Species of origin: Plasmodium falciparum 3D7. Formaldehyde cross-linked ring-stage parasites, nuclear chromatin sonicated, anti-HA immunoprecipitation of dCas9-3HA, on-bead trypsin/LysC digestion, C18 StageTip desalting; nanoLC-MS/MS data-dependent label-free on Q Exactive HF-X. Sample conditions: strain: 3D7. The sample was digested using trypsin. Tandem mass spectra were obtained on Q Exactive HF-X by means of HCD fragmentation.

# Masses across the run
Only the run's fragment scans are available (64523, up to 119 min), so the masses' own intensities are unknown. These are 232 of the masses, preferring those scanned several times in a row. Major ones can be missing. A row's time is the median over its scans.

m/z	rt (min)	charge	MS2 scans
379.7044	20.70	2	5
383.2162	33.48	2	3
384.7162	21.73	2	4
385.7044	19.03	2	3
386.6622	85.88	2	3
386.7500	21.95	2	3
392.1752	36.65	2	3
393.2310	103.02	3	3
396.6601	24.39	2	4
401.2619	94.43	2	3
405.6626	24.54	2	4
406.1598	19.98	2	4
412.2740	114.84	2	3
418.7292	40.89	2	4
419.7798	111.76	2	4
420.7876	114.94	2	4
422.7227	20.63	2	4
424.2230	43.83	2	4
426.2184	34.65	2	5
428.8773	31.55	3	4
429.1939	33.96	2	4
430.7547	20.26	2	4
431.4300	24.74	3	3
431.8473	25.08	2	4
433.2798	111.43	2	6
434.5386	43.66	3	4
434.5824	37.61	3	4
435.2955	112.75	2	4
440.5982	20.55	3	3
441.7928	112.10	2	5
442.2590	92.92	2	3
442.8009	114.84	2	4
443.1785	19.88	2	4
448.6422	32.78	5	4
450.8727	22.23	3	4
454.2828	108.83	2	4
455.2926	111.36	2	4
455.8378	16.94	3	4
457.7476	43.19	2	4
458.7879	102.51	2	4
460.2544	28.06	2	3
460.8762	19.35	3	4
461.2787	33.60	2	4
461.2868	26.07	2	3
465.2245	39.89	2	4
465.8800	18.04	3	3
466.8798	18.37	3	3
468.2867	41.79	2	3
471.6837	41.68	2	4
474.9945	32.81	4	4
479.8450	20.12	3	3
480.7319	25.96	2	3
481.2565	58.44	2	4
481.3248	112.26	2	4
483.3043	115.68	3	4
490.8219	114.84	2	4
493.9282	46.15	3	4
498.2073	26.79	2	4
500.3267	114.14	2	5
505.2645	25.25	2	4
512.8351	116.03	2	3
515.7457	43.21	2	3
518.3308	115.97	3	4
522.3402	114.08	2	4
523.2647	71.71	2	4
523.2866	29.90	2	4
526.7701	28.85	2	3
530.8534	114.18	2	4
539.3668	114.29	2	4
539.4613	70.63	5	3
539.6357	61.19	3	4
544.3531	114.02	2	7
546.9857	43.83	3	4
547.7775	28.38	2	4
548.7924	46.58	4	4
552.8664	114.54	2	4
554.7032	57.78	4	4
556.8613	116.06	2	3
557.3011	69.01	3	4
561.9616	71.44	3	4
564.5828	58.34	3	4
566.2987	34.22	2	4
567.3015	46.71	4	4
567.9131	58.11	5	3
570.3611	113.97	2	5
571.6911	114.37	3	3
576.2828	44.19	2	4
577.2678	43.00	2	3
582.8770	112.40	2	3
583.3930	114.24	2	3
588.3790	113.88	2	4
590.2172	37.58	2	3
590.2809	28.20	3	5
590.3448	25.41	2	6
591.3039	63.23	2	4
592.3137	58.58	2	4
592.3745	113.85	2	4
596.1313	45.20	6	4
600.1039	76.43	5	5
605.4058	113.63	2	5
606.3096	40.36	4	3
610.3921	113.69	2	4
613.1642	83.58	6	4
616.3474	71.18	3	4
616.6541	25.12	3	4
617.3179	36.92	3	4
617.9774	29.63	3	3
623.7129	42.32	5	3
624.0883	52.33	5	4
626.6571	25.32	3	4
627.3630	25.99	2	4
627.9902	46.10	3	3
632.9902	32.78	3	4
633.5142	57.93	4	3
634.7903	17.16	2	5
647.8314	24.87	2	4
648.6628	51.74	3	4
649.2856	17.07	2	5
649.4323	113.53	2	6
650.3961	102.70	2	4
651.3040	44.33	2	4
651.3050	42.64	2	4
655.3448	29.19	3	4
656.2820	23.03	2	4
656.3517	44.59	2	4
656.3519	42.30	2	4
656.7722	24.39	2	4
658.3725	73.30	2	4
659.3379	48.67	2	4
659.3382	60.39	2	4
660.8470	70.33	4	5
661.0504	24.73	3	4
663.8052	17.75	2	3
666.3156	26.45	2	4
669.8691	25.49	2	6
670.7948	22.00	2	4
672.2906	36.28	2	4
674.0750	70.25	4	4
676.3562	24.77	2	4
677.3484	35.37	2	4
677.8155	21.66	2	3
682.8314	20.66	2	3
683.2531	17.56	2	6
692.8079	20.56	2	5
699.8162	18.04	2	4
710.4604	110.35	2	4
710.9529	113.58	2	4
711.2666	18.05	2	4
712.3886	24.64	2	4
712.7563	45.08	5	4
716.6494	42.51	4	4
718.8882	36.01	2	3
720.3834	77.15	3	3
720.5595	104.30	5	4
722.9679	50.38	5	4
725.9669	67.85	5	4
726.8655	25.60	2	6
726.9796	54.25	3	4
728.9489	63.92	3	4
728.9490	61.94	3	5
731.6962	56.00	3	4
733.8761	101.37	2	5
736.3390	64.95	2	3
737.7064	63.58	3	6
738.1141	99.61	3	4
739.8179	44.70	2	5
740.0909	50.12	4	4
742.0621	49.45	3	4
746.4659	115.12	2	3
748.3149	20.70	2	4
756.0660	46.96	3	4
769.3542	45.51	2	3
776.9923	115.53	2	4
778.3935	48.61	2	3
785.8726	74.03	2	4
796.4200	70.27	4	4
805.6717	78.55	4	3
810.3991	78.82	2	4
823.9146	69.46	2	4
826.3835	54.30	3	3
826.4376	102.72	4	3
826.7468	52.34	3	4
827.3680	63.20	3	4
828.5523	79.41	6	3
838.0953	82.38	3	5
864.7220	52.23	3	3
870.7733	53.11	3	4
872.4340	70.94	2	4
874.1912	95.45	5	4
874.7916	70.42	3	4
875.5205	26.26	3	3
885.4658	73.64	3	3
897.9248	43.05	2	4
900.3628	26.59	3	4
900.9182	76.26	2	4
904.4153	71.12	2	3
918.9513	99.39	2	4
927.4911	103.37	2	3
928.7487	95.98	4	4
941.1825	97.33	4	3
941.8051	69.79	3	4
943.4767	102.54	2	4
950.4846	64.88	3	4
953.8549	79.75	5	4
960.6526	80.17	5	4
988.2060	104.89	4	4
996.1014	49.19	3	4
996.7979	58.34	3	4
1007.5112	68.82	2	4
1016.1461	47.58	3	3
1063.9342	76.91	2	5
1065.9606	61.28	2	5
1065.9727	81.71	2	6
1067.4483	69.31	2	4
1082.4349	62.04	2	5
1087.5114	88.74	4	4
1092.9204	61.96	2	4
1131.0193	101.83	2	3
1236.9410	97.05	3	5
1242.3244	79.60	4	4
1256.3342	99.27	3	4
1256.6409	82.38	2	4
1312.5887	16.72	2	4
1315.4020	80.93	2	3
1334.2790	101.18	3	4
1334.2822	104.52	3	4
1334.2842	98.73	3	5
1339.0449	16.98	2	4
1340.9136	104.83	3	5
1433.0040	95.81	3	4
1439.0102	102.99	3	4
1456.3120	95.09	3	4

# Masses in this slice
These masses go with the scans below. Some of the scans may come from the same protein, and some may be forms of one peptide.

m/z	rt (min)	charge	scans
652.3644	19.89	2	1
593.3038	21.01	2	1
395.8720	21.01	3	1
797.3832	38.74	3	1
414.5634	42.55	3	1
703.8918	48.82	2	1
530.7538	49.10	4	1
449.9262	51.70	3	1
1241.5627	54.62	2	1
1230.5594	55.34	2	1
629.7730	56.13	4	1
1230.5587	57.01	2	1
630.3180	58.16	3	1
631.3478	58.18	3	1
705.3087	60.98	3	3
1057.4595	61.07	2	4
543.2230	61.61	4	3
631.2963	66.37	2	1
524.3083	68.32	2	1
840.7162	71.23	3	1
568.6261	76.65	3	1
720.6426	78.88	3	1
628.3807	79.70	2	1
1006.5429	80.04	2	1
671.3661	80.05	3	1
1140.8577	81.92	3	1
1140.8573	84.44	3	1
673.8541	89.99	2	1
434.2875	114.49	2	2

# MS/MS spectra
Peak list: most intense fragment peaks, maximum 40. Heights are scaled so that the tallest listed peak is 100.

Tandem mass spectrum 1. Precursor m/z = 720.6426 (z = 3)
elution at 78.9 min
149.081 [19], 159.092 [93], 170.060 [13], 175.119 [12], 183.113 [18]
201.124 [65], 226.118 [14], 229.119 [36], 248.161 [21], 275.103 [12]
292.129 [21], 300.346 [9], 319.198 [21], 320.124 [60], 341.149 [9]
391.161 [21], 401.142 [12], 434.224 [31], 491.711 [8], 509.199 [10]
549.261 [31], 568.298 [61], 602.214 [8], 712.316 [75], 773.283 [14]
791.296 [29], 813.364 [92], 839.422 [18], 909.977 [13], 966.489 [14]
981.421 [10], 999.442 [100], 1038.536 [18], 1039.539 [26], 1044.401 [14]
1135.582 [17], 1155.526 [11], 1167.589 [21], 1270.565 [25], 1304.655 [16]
Fragment ions: 159.092 is imm. W, 248.161 is y2, 292.129 is a2, 319.198 is y3, 320.124 is b2, 391.161 is b3, 401.142 is int(NDNG), 434.224 is y4, 491.711 is y8-NH3++, 712.316 is y6, 773.283 is b7-H2O, 791.296 is b7, 813.364 is y7, 999.442 is y8, 1044.401 is b10-H2O, 1155.526 is y10, 1270.565 is y11
Interpretation: [Formyl]-QYANDNGVDGVWTYDDATK
Reliability: 85%
Competing matches: something unlisted (15%)

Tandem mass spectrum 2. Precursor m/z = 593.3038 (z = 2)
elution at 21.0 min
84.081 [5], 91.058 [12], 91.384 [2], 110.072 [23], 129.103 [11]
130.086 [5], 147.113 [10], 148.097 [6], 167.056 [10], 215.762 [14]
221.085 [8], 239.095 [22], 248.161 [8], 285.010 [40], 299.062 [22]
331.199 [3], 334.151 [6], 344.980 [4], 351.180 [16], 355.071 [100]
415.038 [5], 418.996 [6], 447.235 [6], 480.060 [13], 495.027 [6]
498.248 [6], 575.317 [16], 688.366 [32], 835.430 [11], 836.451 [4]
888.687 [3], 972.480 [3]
Fragment ions: 84.081 is imm. K-NH3, 110.072 is imm. H, 129.103 is y1-H2O, 130.086 is y1-NH3, 147.113 is y1, 248.161 is y2, 334.151 is b3-NH3, 351.180 is b3, 498.248 is b4, 688.366 is y6, 835.430 is y7, 972.480 is y8
Interpretation: VNHFPNTQTK
Reliability: 99%
Competing matches: none

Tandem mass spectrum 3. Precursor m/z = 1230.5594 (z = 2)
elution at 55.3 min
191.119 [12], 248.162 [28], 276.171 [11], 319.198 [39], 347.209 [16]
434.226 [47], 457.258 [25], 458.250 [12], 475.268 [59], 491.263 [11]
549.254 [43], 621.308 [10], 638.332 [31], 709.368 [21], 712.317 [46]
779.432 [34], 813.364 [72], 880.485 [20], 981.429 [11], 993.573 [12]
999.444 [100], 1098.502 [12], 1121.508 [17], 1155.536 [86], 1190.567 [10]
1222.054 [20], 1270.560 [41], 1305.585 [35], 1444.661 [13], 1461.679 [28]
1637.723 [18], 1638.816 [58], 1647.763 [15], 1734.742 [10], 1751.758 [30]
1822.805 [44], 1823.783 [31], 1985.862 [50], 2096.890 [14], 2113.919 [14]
Against scan 1, the neutral mass is about 300.20 Da heavier. Recurring here: scan 1's y2, y3, y4, y6, y7, y8, y10 and y11.
Fragment ions: 191.119 is a2, 248.162 is y2, 276.171 is int(FK), 319.198 is y3, 347.209 is b3, 434.226 is y4, 457.258 is b4-H2O, 475.268 is b4, 491.263 is int(KQYA), 549.254 is y5, 621.308 is b5-NH3, 638.332 is b5, 709.368 is b6, 712.317 is y6, 813.364 is y7, 981.429 is y8-H2O, 999.444 is y8, 1121.508 is y20++, 1155.536 is y10, 1190.567 is b11, 1222.054 is prec-NH3++, 1270.560 is y11, 1305.585 is b12, 1444.661 is b14-NH3, 1461.679 is b14, 1637.723 is y15, 1647.763 is b15, 1734.742 is y16-NH3, 1751.758 is y16, 1822.805 is y17, 1985.862 is y18, 2096.890 is y19-NH3, 2113.919 is y19
Interpretation: AFKQYAND[Dehydrated]NGVDGVWTYDDATK
Reliability: 85%
Competing matches: something unlisted (15%)

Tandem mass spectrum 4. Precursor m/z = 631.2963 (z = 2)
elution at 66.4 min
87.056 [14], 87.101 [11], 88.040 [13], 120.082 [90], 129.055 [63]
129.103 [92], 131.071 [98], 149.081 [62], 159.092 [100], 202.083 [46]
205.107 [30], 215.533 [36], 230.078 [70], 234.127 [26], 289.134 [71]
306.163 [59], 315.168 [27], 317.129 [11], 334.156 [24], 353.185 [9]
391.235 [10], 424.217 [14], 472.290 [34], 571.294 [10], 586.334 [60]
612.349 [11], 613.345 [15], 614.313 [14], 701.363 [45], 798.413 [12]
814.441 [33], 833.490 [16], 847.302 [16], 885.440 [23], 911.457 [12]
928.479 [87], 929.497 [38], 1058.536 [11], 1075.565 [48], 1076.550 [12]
Fragment ions: 87.056 is imm. N, 88.040 is a1, 120.082 is imm. F, 129.103 is y1-H2O, 202.083 is a2, 230.078 is b2, 424.217 is y3, 571.294 is y4, 798.413 is y6, 885.440 is y7
Interpretation: DNFSLNFYNK
Reliability: 99%
Competing matches: none

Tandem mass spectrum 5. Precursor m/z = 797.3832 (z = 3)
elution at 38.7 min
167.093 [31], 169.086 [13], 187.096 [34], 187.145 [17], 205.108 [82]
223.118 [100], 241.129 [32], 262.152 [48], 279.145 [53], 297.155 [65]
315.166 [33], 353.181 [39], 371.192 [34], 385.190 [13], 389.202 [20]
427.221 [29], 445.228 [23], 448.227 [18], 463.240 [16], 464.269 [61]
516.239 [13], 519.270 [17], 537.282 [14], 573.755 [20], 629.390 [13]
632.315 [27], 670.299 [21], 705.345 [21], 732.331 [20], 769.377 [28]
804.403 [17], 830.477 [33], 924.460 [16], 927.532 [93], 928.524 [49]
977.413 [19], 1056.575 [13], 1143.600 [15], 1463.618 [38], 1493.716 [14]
Fragment ions: 385.190 is b6++, 464.269 is y8++, 516.239 is b8++, 573.755 is b9++, 632.315 is b5, 769.377 is b6, 830.477 is y7, 927.532 is y8, 1056.575 is y9, 1143.600 is y10, 1463.618 is b12
Interpretation: NRDFVHFDDTSEPPTETVRK
Reliability: 90%
Competing matches: none

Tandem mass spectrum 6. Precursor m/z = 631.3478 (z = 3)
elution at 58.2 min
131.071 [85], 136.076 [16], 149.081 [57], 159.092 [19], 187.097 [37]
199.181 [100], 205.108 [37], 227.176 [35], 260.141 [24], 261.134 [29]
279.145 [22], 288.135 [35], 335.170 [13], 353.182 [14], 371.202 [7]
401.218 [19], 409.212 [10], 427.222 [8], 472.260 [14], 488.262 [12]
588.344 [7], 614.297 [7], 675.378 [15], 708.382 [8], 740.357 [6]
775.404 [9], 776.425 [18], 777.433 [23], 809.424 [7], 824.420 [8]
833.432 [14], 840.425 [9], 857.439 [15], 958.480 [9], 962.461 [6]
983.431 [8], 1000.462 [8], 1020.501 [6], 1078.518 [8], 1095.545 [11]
Fragment ions: 159.092 is imm. W, 199.181 is a2, 227.176 is b2, 401.218 is int(ITW), 472.260 is int(TWLA), 740.357 is int(PKQEEQ), 833.432 is y14++, 857.439 is y7, 958.480 is y8, 1078.518 is y9-NH3, 1095.545 is y9
Interpretation: IITWLAVHTPKQEEQV
Reliability: 90%
Competing matches: none

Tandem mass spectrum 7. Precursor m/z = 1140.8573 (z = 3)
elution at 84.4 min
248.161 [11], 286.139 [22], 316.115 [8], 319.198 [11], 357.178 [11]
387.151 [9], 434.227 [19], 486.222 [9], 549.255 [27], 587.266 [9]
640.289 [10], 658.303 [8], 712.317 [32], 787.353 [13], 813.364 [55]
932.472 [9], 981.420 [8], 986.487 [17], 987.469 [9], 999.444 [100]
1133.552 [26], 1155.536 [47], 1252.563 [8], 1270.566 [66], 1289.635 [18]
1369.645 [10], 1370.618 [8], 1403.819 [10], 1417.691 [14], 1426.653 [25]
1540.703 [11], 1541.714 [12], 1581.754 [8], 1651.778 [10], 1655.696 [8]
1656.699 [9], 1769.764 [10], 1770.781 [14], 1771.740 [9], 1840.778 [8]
Compared with scan 1, the neutral mass is about 1260.64 Da heavier. Recurring here: scan 1's y2, y3, y4, y6, y7, y8, y10 and y11. Shifted by that mass: that scan's b3 to 1651.778 (b15 here).
Fragment ions: 248.161 is y2, 286.139 is b3, 316.115 is int(DAE), 319.198 is y3, 357.178 is b4, 434.227 is y4, 486.222 is b5, 549.255 is y5, 587.266 is b6, 640.289 is b7-H2O, 658.303 is b7, 712.317 is y6, 787.353 is b8, 813.364 is y7, 981.420 is y8-H2O, 986.487 is b10, 999.444 is y8, 1133.552 is b11, 1155.536 is y10, 1252.563 is y11-H2O, 1270.566 is y11, 1289.635 is b12, 1369.645 is y12, 1417.691 is b13, 1426.653 is y13, 1540.703 is y14, 1541.714 is y14 13C, 1651.778 is b15, 1655.696 is y15, 1656.699 is y15 13C, 1769.764 is y16, 1770.781 is y16 13C, 1840.778 is y17
Interpretation: AVDAETAEKAFK[Formyl]QYANDNGVDGVWTYDDATK
Reliability: 90%
Competing matches: none

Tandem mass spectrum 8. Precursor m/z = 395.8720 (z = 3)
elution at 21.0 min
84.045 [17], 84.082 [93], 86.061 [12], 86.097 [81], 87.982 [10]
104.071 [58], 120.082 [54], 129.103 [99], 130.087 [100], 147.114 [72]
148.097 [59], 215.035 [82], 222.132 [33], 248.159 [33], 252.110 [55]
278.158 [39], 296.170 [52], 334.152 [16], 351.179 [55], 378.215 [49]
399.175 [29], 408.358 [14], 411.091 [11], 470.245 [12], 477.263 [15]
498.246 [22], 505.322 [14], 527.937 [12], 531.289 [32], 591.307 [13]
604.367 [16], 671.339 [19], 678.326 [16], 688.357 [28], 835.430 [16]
Same neutral mass as scan 2, at another charge and at about the same time. Shared peaks include scan 2's b3, b4, y1, y2, y6 and y7.
Fragment ions: 84.045 is imm. Q-NH3, 84.082 is imm. K-NH3, 120.082 is imm. F, 129.103 is y1-H2O, 130.087 is y1-NH3, 147.114 is y1, 248.159 is y2, 334.152 is b3-NH3, 351.179 is b3, 399.175 is int(NHF), 477.263 is y4, 498.246 is b4, 591.307 is y5, 671.339 is y6-NH3, 688.357 is y6, 835.430 is y7
Interpretation: VNHFPNTQTK
Reliability: 99%
Competing matches: none

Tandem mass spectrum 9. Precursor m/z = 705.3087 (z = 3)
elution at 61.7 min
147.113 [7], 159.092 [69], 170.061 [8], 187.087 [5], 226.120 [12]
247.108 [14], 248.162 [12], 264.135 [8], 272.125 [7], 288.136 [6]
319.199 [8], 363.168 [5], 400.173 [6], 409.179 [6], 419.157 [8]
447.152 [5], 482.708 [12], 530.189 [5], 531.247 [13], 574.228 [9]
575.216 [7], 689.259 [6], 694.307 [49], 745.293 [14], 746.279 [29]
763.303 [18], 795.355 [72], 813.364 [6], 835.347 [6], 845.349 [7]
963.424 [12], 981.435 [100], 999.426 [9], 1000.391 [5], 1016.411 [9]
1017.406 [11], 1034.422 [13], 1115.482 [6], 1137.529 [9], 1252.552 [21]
Fragment ions: none
Interpretation: not identified

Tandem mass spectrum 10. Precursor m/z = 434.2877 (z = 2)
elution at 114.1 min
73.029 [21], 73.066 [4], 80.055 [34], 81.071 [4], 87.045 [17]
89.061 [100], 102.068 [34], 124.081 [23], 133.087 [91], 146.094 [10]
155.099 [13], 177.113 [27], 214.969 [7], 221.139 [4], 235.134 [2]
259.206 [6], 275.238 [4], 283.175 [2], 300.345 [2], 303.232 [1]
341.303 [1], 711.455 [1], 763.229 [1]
Fragment ions: none
Interpretation: unidentified

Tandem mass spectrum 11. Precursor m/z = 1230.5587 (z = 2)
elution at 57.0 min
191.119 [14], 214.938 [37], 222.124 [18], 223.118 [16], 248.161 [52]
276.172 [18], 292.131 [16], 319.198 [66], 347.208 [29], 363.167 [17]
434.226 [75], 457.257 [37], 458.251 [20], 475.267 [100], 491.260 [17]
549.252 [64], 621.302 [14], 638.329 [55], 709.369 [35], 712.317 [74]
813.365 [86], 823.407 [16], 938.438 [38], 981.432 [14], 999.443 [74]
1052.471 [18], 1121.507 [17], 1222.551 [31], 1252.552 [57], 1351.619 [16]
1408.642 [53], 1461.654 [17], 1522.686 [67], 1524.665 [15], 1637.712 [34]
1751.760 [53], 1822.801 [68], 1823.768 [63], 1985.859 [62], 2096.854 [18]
The same precursor as scan 3, but 2 min later. A modification may sit on another residue here, which would move the fragments between the two sites. Shared peaks include that scan's y6, y7, y8, y15, y16, y17, y18 and y20++.
Fragment ions: 191.119 is a2, 248.161 is y2, 276.172 is int(FK), 292.131 is int(QY), 319.198 is y3, 347.208 is b3, 363.167 is int(QYA), 434.226 is y4, 457.257 is b4-H2O, 475.267 is b4, 491.260 is int(KQYA), 549.252 is y5, 621.302 is b5-NH3, 638.329 is b5, 709.369 is b6, 712.317 is y6, 813.365 is y7, 823.407 is b7, 938.438 is b8, 981.432 is y8-H2O, 999.443 is y8, 1052.471 is b9, 1121.507 is y20++, 1252.552 is y11, 1351.619 is y12, 1408.642 is y13, 1522.686 is y14, 1637.712 is y15, 1751.760 is y16, 1822.801 is y17, 1985.859 is y18
Interpretation: AFKQYANDNGVD[Dehydrated]GVWTYDDATK
Reliability: 85%
Competing matches: something unlisted (15%)

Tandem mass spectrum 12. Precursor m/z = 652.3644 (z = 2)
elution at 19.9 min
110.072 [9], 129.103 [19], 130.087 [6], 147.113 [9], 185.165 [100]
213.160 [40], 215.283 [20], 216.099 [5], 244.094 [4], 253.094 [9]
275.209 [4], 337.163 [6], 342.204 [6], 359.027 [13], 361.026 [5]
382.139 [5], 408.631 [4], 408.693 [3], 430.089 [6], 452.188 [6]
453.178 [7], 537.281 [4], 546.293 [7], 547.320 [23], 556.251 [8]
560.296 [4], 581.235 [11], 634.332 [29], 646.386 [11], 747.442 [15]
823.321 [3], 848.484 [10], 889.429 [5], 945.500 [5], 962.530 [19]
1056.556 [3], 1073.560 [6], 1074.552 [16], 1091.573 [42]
Fragment ions: 129.103 is y1-H2O, 130.087 is y1-NH3, 147.113 is y1, 185.165 is a2, 213.160 is b2, 216.099 is int(NT), 244.094 is int(EN), 275.209 is y2, 342.204 is b3, 537.281 is y10-H2O++, 546.293 is y10++, 547.320 is y5, 646.386 is y6, 747.442 is y7, 848.484 is y8, 945.500 is y9-NH3, 962.530 is y9, 1073.560 is y10-H2O, 1074.552 is y10-NH3, 1091.573 is y10
Interpretation: VIENTTVGTNKK
Reliability: 99%
Competing matches: none

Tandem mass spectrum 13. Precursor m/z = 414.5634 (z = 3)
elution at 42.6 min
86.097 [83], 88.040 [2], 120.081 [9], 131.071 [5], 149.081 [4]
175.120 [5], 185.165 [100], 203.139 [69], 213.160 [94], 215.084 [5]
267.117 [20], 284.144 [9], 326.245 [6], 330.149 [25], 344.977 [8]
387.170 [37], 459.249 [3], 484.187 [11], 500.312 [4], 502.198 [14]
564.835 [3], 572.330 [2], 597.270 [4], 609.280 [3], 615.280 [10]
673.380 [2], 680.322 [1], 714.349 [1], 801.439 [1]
Fragment ions: 86.097 is imm. L/I, 120.081 is imm. F, 175.120 is y1, 459.249 is y3, 572.330 is y4, 673.380 is y5, 801.439 is y6
Interpretation: NLVNQTIFHR
Reliability: 99%
Competing matches: none

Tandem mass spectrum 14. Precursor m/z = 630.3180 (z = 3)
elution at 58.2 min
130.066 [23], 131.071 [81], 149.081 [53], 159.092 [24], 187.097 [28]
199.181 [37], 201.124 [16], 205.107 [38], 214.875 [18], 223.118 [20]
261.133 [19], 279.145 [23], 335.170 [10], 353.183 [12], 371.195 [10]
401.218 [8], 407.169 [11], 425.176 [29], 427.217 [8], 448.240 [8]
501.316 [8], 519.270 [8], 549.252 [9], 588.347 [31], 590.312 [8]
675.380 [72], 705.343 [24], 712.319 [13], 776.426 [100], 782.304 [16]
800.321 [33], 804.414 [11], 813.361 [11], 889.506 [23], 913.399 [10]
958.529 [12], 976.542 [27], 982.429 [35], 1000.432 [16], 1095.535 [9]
Fragment ions: 201.124 is int(IS), 407.169 is b4-H2O, 425.176 is b4, 501.316 is y4, 588.347 is y5, 675.380 is y6, 776.426 is y7, 782.304 is b7-H2O, 800.321 is b7, 889.506 is y8, 913.399 is b8, 958.529 is y9-H2O, 976.542 is y9, 982.429 is b9-H2O, 1000.432 is b9
Interpretation: EGHTPYDISLTSSNVLR
Reliability: 99%
Competing matches: none

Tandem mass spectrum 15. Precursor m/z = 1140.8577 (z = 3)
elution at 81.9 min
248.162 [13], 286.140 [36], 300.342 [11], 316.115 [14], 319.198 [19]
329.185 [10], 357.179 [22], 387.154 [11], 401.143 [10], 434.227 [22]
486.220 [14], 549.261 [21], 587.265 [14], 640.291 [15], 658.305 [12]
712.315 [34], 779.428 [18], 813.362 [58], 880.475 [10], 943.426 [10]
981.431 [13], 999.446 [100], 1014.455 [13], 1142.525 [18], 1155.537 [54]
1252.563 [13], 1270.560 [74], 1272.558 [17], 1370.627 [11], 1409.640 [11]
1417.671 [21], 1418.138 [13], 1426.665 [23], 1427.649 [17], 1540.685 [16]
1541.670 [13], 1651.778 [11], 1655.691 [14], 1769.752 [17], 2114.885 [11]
Same precursor as scan 7, but 3 min earlier. A modification may sit on another residue here, which would move the fragments between the two sites. The peaks in common include scan 7's y7, y8, y10, y11, y13, y14, y15 and y16.
Fragment ions: 248.162 is y2, 286.140 is b3, 316.115 is int(DAE), 319.198 is y3, 357.179 is b4, 401.143 is int(NDNG), 434.227 is y4, 486.220 is b5, 549.261 is y5, 587.265 is b6, 640.291 is b7-H2O, 658.305 is b7, 712.315 is y6, 813.362 is y7, 943.426 is b9, 981.431 is y8-H2O, 999.446 is y8, 1014.455 is b10, 1155.537 is y10, 1252.563 is y11-H2O, 1270.560 is y11, 1409.640 is y13-NH3, 1417.671 is b13, 1426.665 is y13, 1427.649 is b26-H2O++, 1540.685 is y14, 1651.778 is b15, 1655.691 is y15, 1769.752 is y16, 2114.885 is y19-NH3
Interpretation: AVDAETAEK[Formyl]AFKQYANDNGVDGVWTYDDATK
Reliability: 75%
Competing matches: AVDAETAEKAFK[Formyl]QYANDNGVDGVWTYDDATK (15%)
Same sequence; the site is what is uncertain.

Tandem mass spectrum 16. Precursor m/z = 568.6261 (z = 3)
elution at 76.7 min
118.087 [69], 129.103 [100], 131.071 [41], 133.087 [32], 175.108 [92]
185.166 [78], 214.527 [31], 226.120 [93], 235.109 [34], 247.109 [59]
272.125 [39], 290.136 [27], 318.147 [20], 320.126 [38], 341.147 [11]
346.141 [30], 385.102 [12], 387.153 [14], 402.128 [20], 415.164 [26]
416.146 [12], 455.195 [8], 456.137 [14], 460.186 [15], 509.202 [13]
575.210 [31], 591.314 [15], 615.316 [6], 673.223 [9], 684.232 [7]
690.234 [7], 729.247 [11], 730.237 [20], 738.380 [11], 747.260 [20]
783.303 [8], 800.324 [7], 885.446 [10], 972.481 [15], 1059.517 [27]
Fragment ions: 129.103 is y1-H2O, 185.166 is a2, 591.314 is y5, 615.316 is y11++, 738.380 is y6, 885.446 is y7, 972.481 is y8, 1059.517 is y9
Interpretation: IVDFGLSSFFSKDNK
Reliability: 90%
Competing matches: none

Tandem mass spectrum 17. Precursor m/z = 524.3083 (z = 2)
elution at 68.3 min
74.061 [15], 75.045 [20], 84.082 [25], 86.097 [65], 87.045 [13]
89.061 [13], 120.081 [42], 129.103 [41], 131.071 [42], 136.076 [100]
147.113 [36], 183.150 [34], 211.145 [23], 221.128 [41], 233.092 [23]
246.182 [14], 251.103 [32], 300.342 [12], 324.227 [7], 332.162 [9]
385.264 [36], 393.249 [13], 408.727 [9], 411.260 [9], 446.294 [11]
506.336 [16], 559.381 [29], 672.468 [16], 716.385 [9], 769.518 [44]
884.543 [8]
Fragment ions: 84.082 is imm. K-NH3, 86.097 is imm. L/I, 129.103 is y1-H2O, 136.076 is imm. Y, 147.113 is y1, 183.150 is int(PL-CO), 211.145 is int(PL), 246.182 is y2, 251.103 is a2, 324.227 is int(PLL), 385.264 is y7++, 411.260 is int(PLLS), 446.294 is y4, 559.381 is y5, 672.468 is y6, 769.518 is y7, 884.543 is y8
Interpretation: YDPLLSIVK
Reliability: 99%
Competing matches: none

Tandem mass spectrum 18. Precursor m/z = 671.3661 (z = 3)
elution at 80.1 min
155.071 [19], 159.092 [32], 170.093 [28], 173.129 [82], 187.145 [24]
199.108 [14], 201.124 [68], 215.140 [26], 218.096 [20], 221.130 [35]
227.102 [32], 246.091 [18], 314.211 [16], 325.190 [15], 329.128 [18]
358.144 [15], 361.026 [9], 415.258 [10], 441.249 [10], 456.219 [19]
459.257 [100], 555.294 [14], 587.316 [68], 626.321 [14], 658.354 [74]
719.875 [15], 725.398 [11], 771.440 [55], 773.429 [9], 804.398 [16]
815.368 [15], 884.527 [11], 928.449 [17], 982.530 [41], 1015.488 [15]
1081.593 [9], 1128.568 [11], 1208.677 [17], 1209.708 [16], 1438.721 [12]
Fragment ions: 173.129 is a2, 187.145 is int(IT-CO), 201.124 is b2, 215.140 is int(IT), 218.096 is int(NM-CO), 221.130 is y5-H2O++, 246.091 is int(NM), 314.211 is b3, 325.190 is int(PNL), 415.258 is b4, 441.249 is y5-H2O, 459.257 is y5, 587.316 is y7, 658.354 is y8, 771.440 is y9, 804.398 is b8, 884.527 is y10, 1015.488 is b10, 1128.568 is b11
Interpretation: SIITSGNMPNLLLAGAPGTGK
Reliability: 99%
Competing matches: none

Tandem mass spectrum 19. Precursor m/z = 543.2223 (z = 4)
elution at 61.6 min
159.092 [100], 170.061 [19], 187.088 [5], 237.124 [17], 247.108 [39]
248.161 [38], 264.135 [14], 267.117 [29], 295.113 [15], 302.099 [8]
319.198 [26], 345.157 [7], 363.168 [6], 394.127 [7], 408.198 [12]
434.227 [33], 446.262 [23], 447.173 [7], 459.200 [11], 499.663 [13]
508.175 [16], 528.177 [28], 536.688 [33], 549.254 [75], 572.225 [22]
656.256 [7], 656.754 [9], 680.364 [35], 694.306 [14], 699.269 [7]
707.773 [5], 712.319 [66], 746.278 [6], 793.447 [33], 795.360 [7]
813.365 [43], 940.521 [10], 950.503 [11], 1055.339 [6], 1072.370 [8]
Fragment ions: 159.092 is imm. W, 248.161 is y2, 264.135 is a2, 302.099 is int(DDA), 319.198 is y3, 345.157 is b3-H2O, 363.168 is b3, 394.127 is int(YDD), 434.227 is y4, 459.200 is b4-H2O, 549.254 is y5, 694.306 is y6-H2O, 712.319 is y6, 795.360 is y7-H2O, 813.365 is y7, 1055.339 is b10-NH3, 1072.370 is b10
Interpretation: QYANDNGVDGVWTYDDATK, carrying a calcium ion in place of two protons (+37.947 Da) at an undetermined site
Reliability: 40%
Competing matches: something unlisted (60%)

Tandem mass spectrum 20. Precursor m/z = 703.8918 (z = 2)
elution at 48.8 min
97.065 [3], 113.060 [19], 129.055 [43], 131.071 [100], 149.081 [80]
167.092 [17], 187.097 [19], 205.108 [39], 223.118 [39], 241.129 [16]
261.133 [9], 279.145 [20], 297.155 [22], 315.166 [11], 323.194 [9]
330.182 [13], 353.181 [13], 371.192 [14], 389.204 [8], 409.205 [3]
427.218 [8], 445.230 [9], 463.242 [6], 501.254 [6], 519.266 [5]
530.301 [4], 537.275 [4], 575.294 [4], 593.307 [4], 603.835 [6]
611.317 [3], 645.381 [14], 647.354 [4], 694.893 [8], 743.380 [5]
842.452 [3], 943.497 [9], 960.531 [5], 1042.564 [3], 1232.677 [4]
Fragment ions: 330.182 is b3-H2O, 530.301 is y9++, 603.835 is y10++, 645.381 is y5, 647.354 is y11++, 694.893 is prec-H2O++, 743.380 is y6-NH3, 842.452 is y7-NH3, 943.497 is y8-NH3, 960.531 is y8, 1042.564 is y9-NH3, 1232.677 is b11
Interpretation: LSFVTVDSNLRR
Reliability: 90%
Competing matches: none

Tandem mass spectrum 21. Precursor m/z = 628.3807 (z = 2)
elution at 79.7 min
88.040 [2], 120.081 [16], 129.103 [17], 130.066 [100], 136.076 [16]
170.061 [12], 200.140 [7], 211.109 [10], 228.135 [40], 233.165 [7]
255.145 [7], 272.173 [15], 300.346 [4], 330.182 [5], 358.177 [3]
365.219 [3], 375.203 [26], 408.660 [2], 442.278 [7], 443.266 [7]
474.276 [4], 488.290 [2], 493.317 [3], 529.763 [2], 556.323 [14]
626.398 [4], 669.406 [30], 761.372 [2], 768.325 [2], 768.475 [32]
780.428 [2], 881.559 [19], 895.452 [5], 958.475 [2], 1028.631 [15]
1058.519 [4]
Fragment ions: 120.081 is imm. F, 200.140 is a2, 211.109 is b2-NH3, 228.135 is b2, 255.145 is y2-NH3, 272.173 is y2, 358.177 is b3-NH3, 375.203 is b3, 442.278 is y4, 474.276 is int(NFLV), 488.290 is b4, 556.323 is y5, 669.406 is y6, 768.475 is y7, 881.559 is y8, 1028.631 is y9
Interpretation: LNFLVLNGIPR
Reliability: 99%
Competing matches: none

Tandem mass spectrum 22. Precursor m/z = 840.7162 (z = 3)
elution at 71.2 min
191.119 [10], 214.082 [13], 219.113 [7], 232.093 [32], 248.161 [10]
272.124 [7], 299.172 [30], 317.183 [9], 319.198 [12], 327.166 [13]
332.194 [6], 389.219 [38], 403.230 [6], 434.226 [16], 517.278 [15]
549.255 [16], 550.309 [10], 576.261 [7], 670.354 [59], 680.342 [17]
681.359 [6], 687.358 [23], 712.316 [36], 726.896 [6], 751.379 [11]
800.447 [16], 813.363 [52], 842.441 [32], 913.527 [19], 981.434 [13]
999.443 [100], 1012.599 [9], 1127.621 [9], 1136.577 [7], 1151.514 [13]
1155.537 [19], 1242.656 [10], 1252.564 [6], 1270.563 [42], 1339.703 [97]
Relative to scan 3, this peptide measures about 60.02 Da heavier. Shared peaks include that scan's y3, y4, y5, y6, y7, y8, y10 and y11.
Fragment ions: 191.119 is a2, 219.113 is b2, 248.161 is y2, 272.124 is int(GVD), 299.172 is int(K[Acetyl]Q), 319.198 is y3, 389.219 is b3, 434.226 is y4, 517.278 is b4, 549.255 is y5, 576.261 is b10++, 680.342 is b5, 712.316 is y6, 751.379 is b6, 813.363 is y7, 981.434 is y8-H2O, 999.443 is y8, 1151.514 is b10, 1155.537 is y10, 1270.563 is y11
Interpretation: AFK[Acetyl]QYANDNGVDGVWTYDDATK
Reliability: 90%
Competing matches: none

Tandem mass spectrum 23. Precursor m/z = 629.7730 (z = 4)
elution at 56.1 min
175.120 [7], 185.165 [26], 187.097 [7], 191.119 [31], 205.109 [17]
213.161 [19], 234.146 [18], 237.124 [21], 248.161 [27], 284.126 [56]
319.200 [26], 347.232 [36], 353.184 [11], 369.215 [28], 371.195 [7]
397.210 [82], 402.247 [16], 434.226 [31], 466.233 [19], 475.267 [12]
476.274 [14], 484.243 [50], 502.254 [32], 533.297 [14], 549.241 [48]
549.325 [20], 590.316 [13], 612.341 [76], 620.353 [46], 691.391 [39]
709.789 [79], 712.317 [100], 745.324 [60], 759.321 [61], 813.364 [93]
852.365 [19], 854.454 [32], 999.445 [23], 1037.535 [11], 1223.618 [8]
Fragment ions: 191.119 is a2, 248.161 is y2, 319.200 is y3, 371.195 is int(VDGV), 434.226 is y4, 475.267 is b4, 709.789 is b13++, 712.317 is y6, 759.321 is b14++, 813.364 is y7, 852.365 is b15++, 999.445 is y8
Interpretation: AFKQYANDNGVDGVWTYDDATK and a calcium ion in place of two protons (+37.947 Da), position not fixed by the fragments
Reliability: 40%
Competing matches: something unlisted (60%)

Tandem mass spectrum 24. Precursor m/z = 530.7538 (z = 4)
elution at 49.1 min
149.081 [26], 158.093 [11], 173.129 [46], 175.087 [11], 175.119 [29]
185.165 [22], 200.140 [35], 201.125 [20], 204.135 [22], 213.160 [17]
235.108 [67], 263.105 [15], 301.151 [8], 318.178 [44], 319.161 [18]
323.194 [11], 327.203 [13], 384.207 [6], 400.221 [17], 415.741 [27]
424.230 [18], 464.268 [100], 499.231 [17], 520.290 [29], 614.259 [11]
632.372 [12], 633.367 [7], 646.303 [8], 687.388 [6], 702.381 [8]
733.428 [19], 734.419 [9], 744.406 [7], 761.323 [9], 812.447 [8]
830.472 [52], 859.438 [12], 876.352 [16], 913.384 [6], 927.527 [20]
Against scan 5, the neutral mass is about 270.14 Da lighter. The peaks in common include scan 5's y7, y8 and y8++. Moved by the same mass: scan 5's b6 to 499.231 (b4 here).
Fragment ions: 173.129 is int(TV-CO), 201.125 is int(TV), 235.108 is a2, 263.105 is b2, 384.207 is int(FVH), 415.741 is y7++, 464.268 is y8++, 499.231 is b4, 632.372 is y5, 646.303 is b5, 733.428 is y6, 761.323 is b6, 830.472 is y7, 876.352 is b7, 927.527 is y8
Interpretation: DFVHFDDTSEPPTETVRK
Reliability: 99%
Competing matches: none

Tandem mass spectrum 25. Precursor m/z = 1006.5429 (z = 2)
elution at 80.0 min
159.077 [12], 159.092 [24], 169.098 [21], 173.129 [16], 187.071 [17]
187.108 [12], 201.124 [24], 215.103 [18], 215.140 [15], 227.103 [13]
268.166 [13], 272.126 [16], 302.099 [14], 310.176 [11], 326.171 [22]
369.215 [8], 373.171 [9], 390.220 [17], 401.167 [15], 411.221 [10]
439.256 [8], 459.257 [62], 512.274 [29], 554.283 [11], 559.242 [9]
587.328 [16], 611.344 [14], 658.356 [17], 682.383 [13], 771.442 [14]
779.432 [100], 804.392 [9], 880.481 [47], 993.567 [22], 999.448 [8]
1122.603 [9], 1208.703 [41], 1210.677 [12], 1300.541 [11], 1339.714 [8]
The same neutral mass as scan 18, at another charge and at about the same time. The peaks in common include scan 18's b2, b8, y5, y8 and y9.
Fragment ions: 173.129 is a2, 187.108 is y2-NH3, 201.124 is b2, 459.257 is y5, 658.356 is y8, 771.442 is y9, 804.392 is b8, 1208.703 is y13
Interpretation: SIITSGNMPNLLLAGAPGTGK
Reliability: 90%
Competing matches: none

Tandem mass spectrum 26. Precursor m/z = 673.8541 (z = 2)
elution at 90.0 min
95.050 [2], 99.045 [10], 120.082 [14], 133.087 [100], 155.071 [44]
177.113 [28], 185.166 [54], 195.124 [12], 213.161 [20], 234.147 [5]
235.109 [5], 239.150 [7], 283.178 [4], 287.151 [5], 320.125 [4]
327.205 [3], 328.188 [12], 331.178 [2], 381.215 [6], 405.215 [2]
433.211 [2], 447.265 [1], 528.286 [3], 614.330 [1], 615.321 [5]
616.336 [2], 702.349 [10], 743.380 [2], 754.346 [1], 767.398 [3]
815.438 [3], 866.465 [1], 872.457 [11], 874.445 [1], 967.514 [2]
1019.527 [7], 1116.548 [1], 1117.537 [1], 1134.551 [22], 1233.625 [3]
Relative to scan 16, this peptide measures about 357.16 Da lighter. Shifted by that mass: scan 16's y5 to 234.147 (y2 here), y6 to 381.215 (y3 here), y7 to 528.286 (y4 here), y8 to 615.321 (y5 here), y9 to 702.349 (y6 here).
Fragment ions: 120.082 is imm. F, 185.166 is a2, 213.161 is b2, 234.147 is y2, 235.109 is int(SF), 320.125 is int(DFG), 328.188 is b3, 381.215 is y3, 405.215 is int(FGLS), 433.211 is int(DFGL), 528.286 is y4, 615.321 is y5, 702.349 is y6, 815.438 is y7, 872.457 is y8, 1019.527 is y9, 1116.548 is y10-H2O, 1117.537 is y10-NH3, 1134.551 is y10, 1233.625 is y11
Interpretation: IVDFGLSSFFSK
Reliability: 99%
Competing matches: none

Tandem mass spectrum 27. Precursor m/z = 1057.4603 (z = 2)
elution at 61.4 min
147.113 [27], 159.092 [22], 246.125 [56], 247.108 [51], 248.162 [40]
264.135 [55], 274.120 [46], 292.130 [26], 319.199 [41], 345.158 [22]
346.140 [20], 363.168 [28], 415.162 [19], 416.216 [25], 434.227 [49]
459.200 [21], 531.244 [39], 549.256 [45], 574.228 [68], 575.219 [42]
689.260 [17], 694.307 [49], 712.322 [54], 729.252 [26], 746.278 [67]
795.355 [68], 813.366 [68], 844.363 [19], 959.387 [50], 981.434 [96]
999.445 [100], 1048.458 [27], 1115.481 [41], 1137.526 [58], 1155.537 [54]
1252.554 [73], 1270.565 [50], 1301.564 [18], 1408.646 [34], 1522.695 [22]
Fragment ions: 147.113 is y1, 159.092 is imm. W, 248.162 is y2, 264.135 is a2, 274.120 is b2-H2O, 292.130 is b2, 319.199 is y3, 345.158 is b3-H2O, 346.140 is b3-NH3, 363.168 is b3, 415.162 is int(ANDN), 416.216 is y4-H2O, 434.227 is y4, 459.200 is b4-H2O, 531.244 is y5, 574.228 is b5-H2O, 689.260 is b6-NH3, 694.307 is y6, 746.278 is b7-NH3, 795.355 is y7, 844.363 is b8-H2O, 959.387 is b9-H2O, 981.434 is y8, 1048.458 is prec-H2O++, 1115.481 is b11-H2O, 1137.526 is y10, 1252.554 is y11, 1301.564 is b12-H2O, 1408.646 is y13, 1522.695 is y14
Interpretation: QYANDNGVDGVWTYD[Dehydrated]DATK
Reliability: 40%
Competing matches: QYANDNGVD[Dehydrated]GVWTYDDATK (20%); QYANDNGVDGVWT[Dehydrated]YDDATK (10%); QYANDNGVDGVWTYDD[Dehydrated]ATK (10%); something unlisted (20%)
Same sequence; the site is what is uncertain.

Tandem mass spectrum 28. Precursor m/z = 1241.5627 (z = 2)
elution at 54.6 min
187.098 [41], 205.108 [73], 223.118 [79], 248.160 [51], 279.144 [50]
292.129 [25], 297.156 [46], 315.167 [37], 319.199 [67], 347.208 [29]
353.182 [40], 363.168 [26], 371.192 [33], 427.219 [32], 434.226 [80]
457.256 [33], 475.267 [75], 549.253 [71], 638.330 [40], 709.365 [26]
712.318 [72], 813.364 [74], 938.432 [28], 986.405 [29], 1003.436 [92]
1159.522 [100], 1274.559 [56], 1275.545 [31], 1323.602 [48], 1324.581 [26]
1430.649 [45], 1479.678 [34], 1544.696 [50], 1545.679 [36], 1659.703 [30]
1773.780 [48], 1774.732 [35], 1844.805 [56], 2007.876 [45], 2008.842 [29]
Against scan 3, the neutral mass is about 22.01 Da heavier. Recurring here: that scan's b5, b6, y2, y3, y4, y5, y6 and y7. Shifted by that mass: that scan's y15 to 1659.703, y16 to 1773.780, y17 to 1844.805, y18 to 2007.876.
Fragment ions: 248.160 is y2, 292.129 is int(QY), 319.199 is y3, 347.208 is b3, 363.168 is int(QYA), 371.192 is int(VDGV), 434.226 is y4, 457.256 is b4-H2O, 475.267 is b4, 549.253 is y5, 638.330 is b5, 709.365 is b6, 712.318 is y6, 813.364 is y7, 938.432 is b8, 986.405 is y8-NH3, 1003.436 is y8, 1159.522 is y10, 1274.559 is y11, 1323.602 is b12, 1430.649 is y13, 1479.678 is b14, 1544.696 is y14, 1659.703 is y15, 1773.780 is y16, 1844.805 is y17, 2007.876 is y18
Interpretation: AFKQYANDNGVDGVW[Trp->Kynurenin]TYDDATK
Reliability: 90%
Competing matches: none

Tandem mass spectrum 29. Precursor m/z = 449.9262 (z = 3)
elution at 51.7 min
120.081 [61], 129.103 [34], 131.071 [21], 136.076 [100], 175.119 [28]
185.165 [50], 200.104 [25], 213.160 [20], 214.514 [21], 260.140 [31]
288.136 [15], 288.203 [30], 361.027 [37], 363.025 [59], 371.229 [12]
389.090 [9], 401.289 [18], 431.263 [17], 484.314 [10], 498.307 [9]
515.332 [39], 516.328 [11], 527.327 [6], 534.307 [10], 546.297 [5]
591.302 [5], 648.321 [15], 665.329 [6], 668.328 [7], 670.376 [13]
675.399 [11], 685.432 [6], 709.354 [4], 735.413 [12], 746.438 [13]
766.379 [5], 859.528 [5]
Fragment ions: 136.076 is imm. Y, 175.119 is y1, 288.203 is y2, 371.229 is b3, 401.289 is y3, 484.314 is b4, 498.307 is y4-NH3, 515.332 is y4, 670.376 is b6, 735.413 is y6
Interpretation: KELIEGYNILR
Reliability: 99%
Competing matches: none

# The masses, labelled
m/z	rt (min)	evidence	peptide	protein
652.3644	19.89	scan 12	VIENTTVGTNKK	Uncharacterized protein (A0A143ZYL5)
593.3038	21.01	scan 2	VNHFPNTQTK	Uncharacterized protein (A0A143ZYL5)
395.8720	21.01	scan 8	VNHFPNTQTK	Uncharacterized protein (A0A143ZYL5)
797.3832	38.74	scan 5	NRDFVHFDDTSEPPTETVRK	A2M of Bos taurus, a contaminant
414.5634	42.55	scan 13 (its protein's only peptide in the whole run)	NLVNQTIFHR	Haloacid dehalogenase-like hydrolase, putative (Q8I5F4) (rests on one peptide)
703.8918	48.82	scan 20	LSFVTVDSNLRR	A2M of Bos taurus, a contaminant
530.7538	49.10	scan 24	DFVHFDDTSEPPTETVRK	A2M of Bos taurus, a contaminant
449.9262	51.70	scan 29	KELIEGYNILR	CDPK1
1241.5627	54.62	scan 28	AFKQYANDNGVDGVW[Trp->Kynurenin]TYDDATK	spg of Streptococcus sp., a contaminant
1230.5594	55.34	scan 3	AFKQYAND[Dehydrated]NGVDGVWTYDDATK	spg of Streptococcus sp., a contaminant
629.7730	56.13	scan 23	AFKQYANDNGVDGVWTYDDATK with a calcium ion in place of two protons (+37.947 Da); the site is not settled (only a guess)	spg of Streptococcus sp., a contaminant, if the peptide is right
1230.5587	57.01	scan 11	AFKQYANDNGVD[Dehydrated]GVWTYDDATK	spg of Streptococcus sp., a contaminant
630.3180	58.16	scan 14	EGHTPYDISLTSSNVLR	Replication factor C subunit 4, putative (Q8I512)
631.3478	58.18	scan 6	IITWLAVHTPKQEEQV	Prodrug activation and resistance esterase (Q8IBZ2)
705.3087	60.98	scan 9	unknown	-
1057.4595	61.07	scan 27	QYANDNGVDGVWTYD[Dehydrated]DATK (site uncertain)	spg of Streptococcus sp., a contaminant
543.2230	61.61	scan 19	QYANDNGVDGVWTYDDATK, carrying a calcium ion in place of two protons (+37.947 Da) at an undetermined site (only a guess)	spg of Streptococcus sp., a contaminant, if the peptide is right
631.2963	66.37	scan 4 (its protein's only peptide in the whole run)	DNFSLNFYNK	NADPH:adrenodoxin oxidoreductase, mitochondrial (Q8IHW9) (rests on one peptide)
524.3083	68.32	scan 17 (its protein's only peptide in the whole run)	YDPLLSIVK	Apicomplexan specific coiled coil protein (C0H4D5) (rests on one peptide)
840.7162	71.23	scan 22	AFK[Acetyl]QYANDNGVDGVWTYDDATK	spg of Streptococcus sp., a contaminant
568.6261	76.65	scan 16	IVDFGLSSFFSKDNK	CDPK1
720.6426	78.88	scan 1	[Formyl]-QYANDNGVDGVWTYDDATK	spg of Streptococcus sp., a contaminant
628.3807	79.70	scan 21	LNFLVLNGIPR	Hydroxymethyldihydropterin pyrophosphokinase-dihydropteroate synthase (Q8IAU3)
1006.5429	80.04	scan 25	SIITSGNMPNLLLAGAPGTGK	Replication factor C subunit 4, putative (Q8I512)
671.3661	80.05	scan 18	SIITSGNMPNLLLAGAPGTGK	Replication factor C subunit 4, putative (Q8I512)
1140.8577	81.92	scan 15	AVDAETAEK[Formyl]AFKQYANDNGVDGVWTYDDATK (site uncertain)	spg of Streptococcus sp., a contaminant
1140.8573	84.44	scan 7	AVDAETAEKAFK[Formyl]QYANDNGVDGVWTYDDATK	spg of Streptococcus sp., a contaminant
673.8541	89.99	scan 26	IVDFGLSSFFSK	CDPK1
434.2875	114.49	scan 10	unknown	-

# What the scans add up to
- Scans 1, 3, 7, 11, 15, 22, 27 and 28: 3 peptides of Immunoglobulin G-binding protein G (spg, P06654, Streptococcus sp.), a common contaminant. These scans cover residues 316-346 of its 448 residues. Scans 19 and 23 may belong here too.
- Scans 2, 8 and 12: 2 peptides of Uncharacterized protein (PF3D7_1036900, A0A143ZYL5). These scans cover residues 182-191 and 555-566 of its 1681 residues.
- Scans 5, 20 and 24: 3 peptides of Alpha-2-macroglobulin (A2M, Q7SIH1, Bos taurus), a common contaminant. These scans cover residues 350-361 and 716-735 of its 1510 residues.
- Scans 14, 18 and 25: 2 peptides of Replication factor C subunit 4, putative (PF3D7_1241700, Q8I512). These scans cover residues 42-62 and 268-284 of its 336 residues.
- Scans 16, 26 and 29: 3 peptides of Calcium-dependent protein kinase 1 (CDPK1, P62344). These scans cover residues 210-224 and 395-405 of its 524 residues.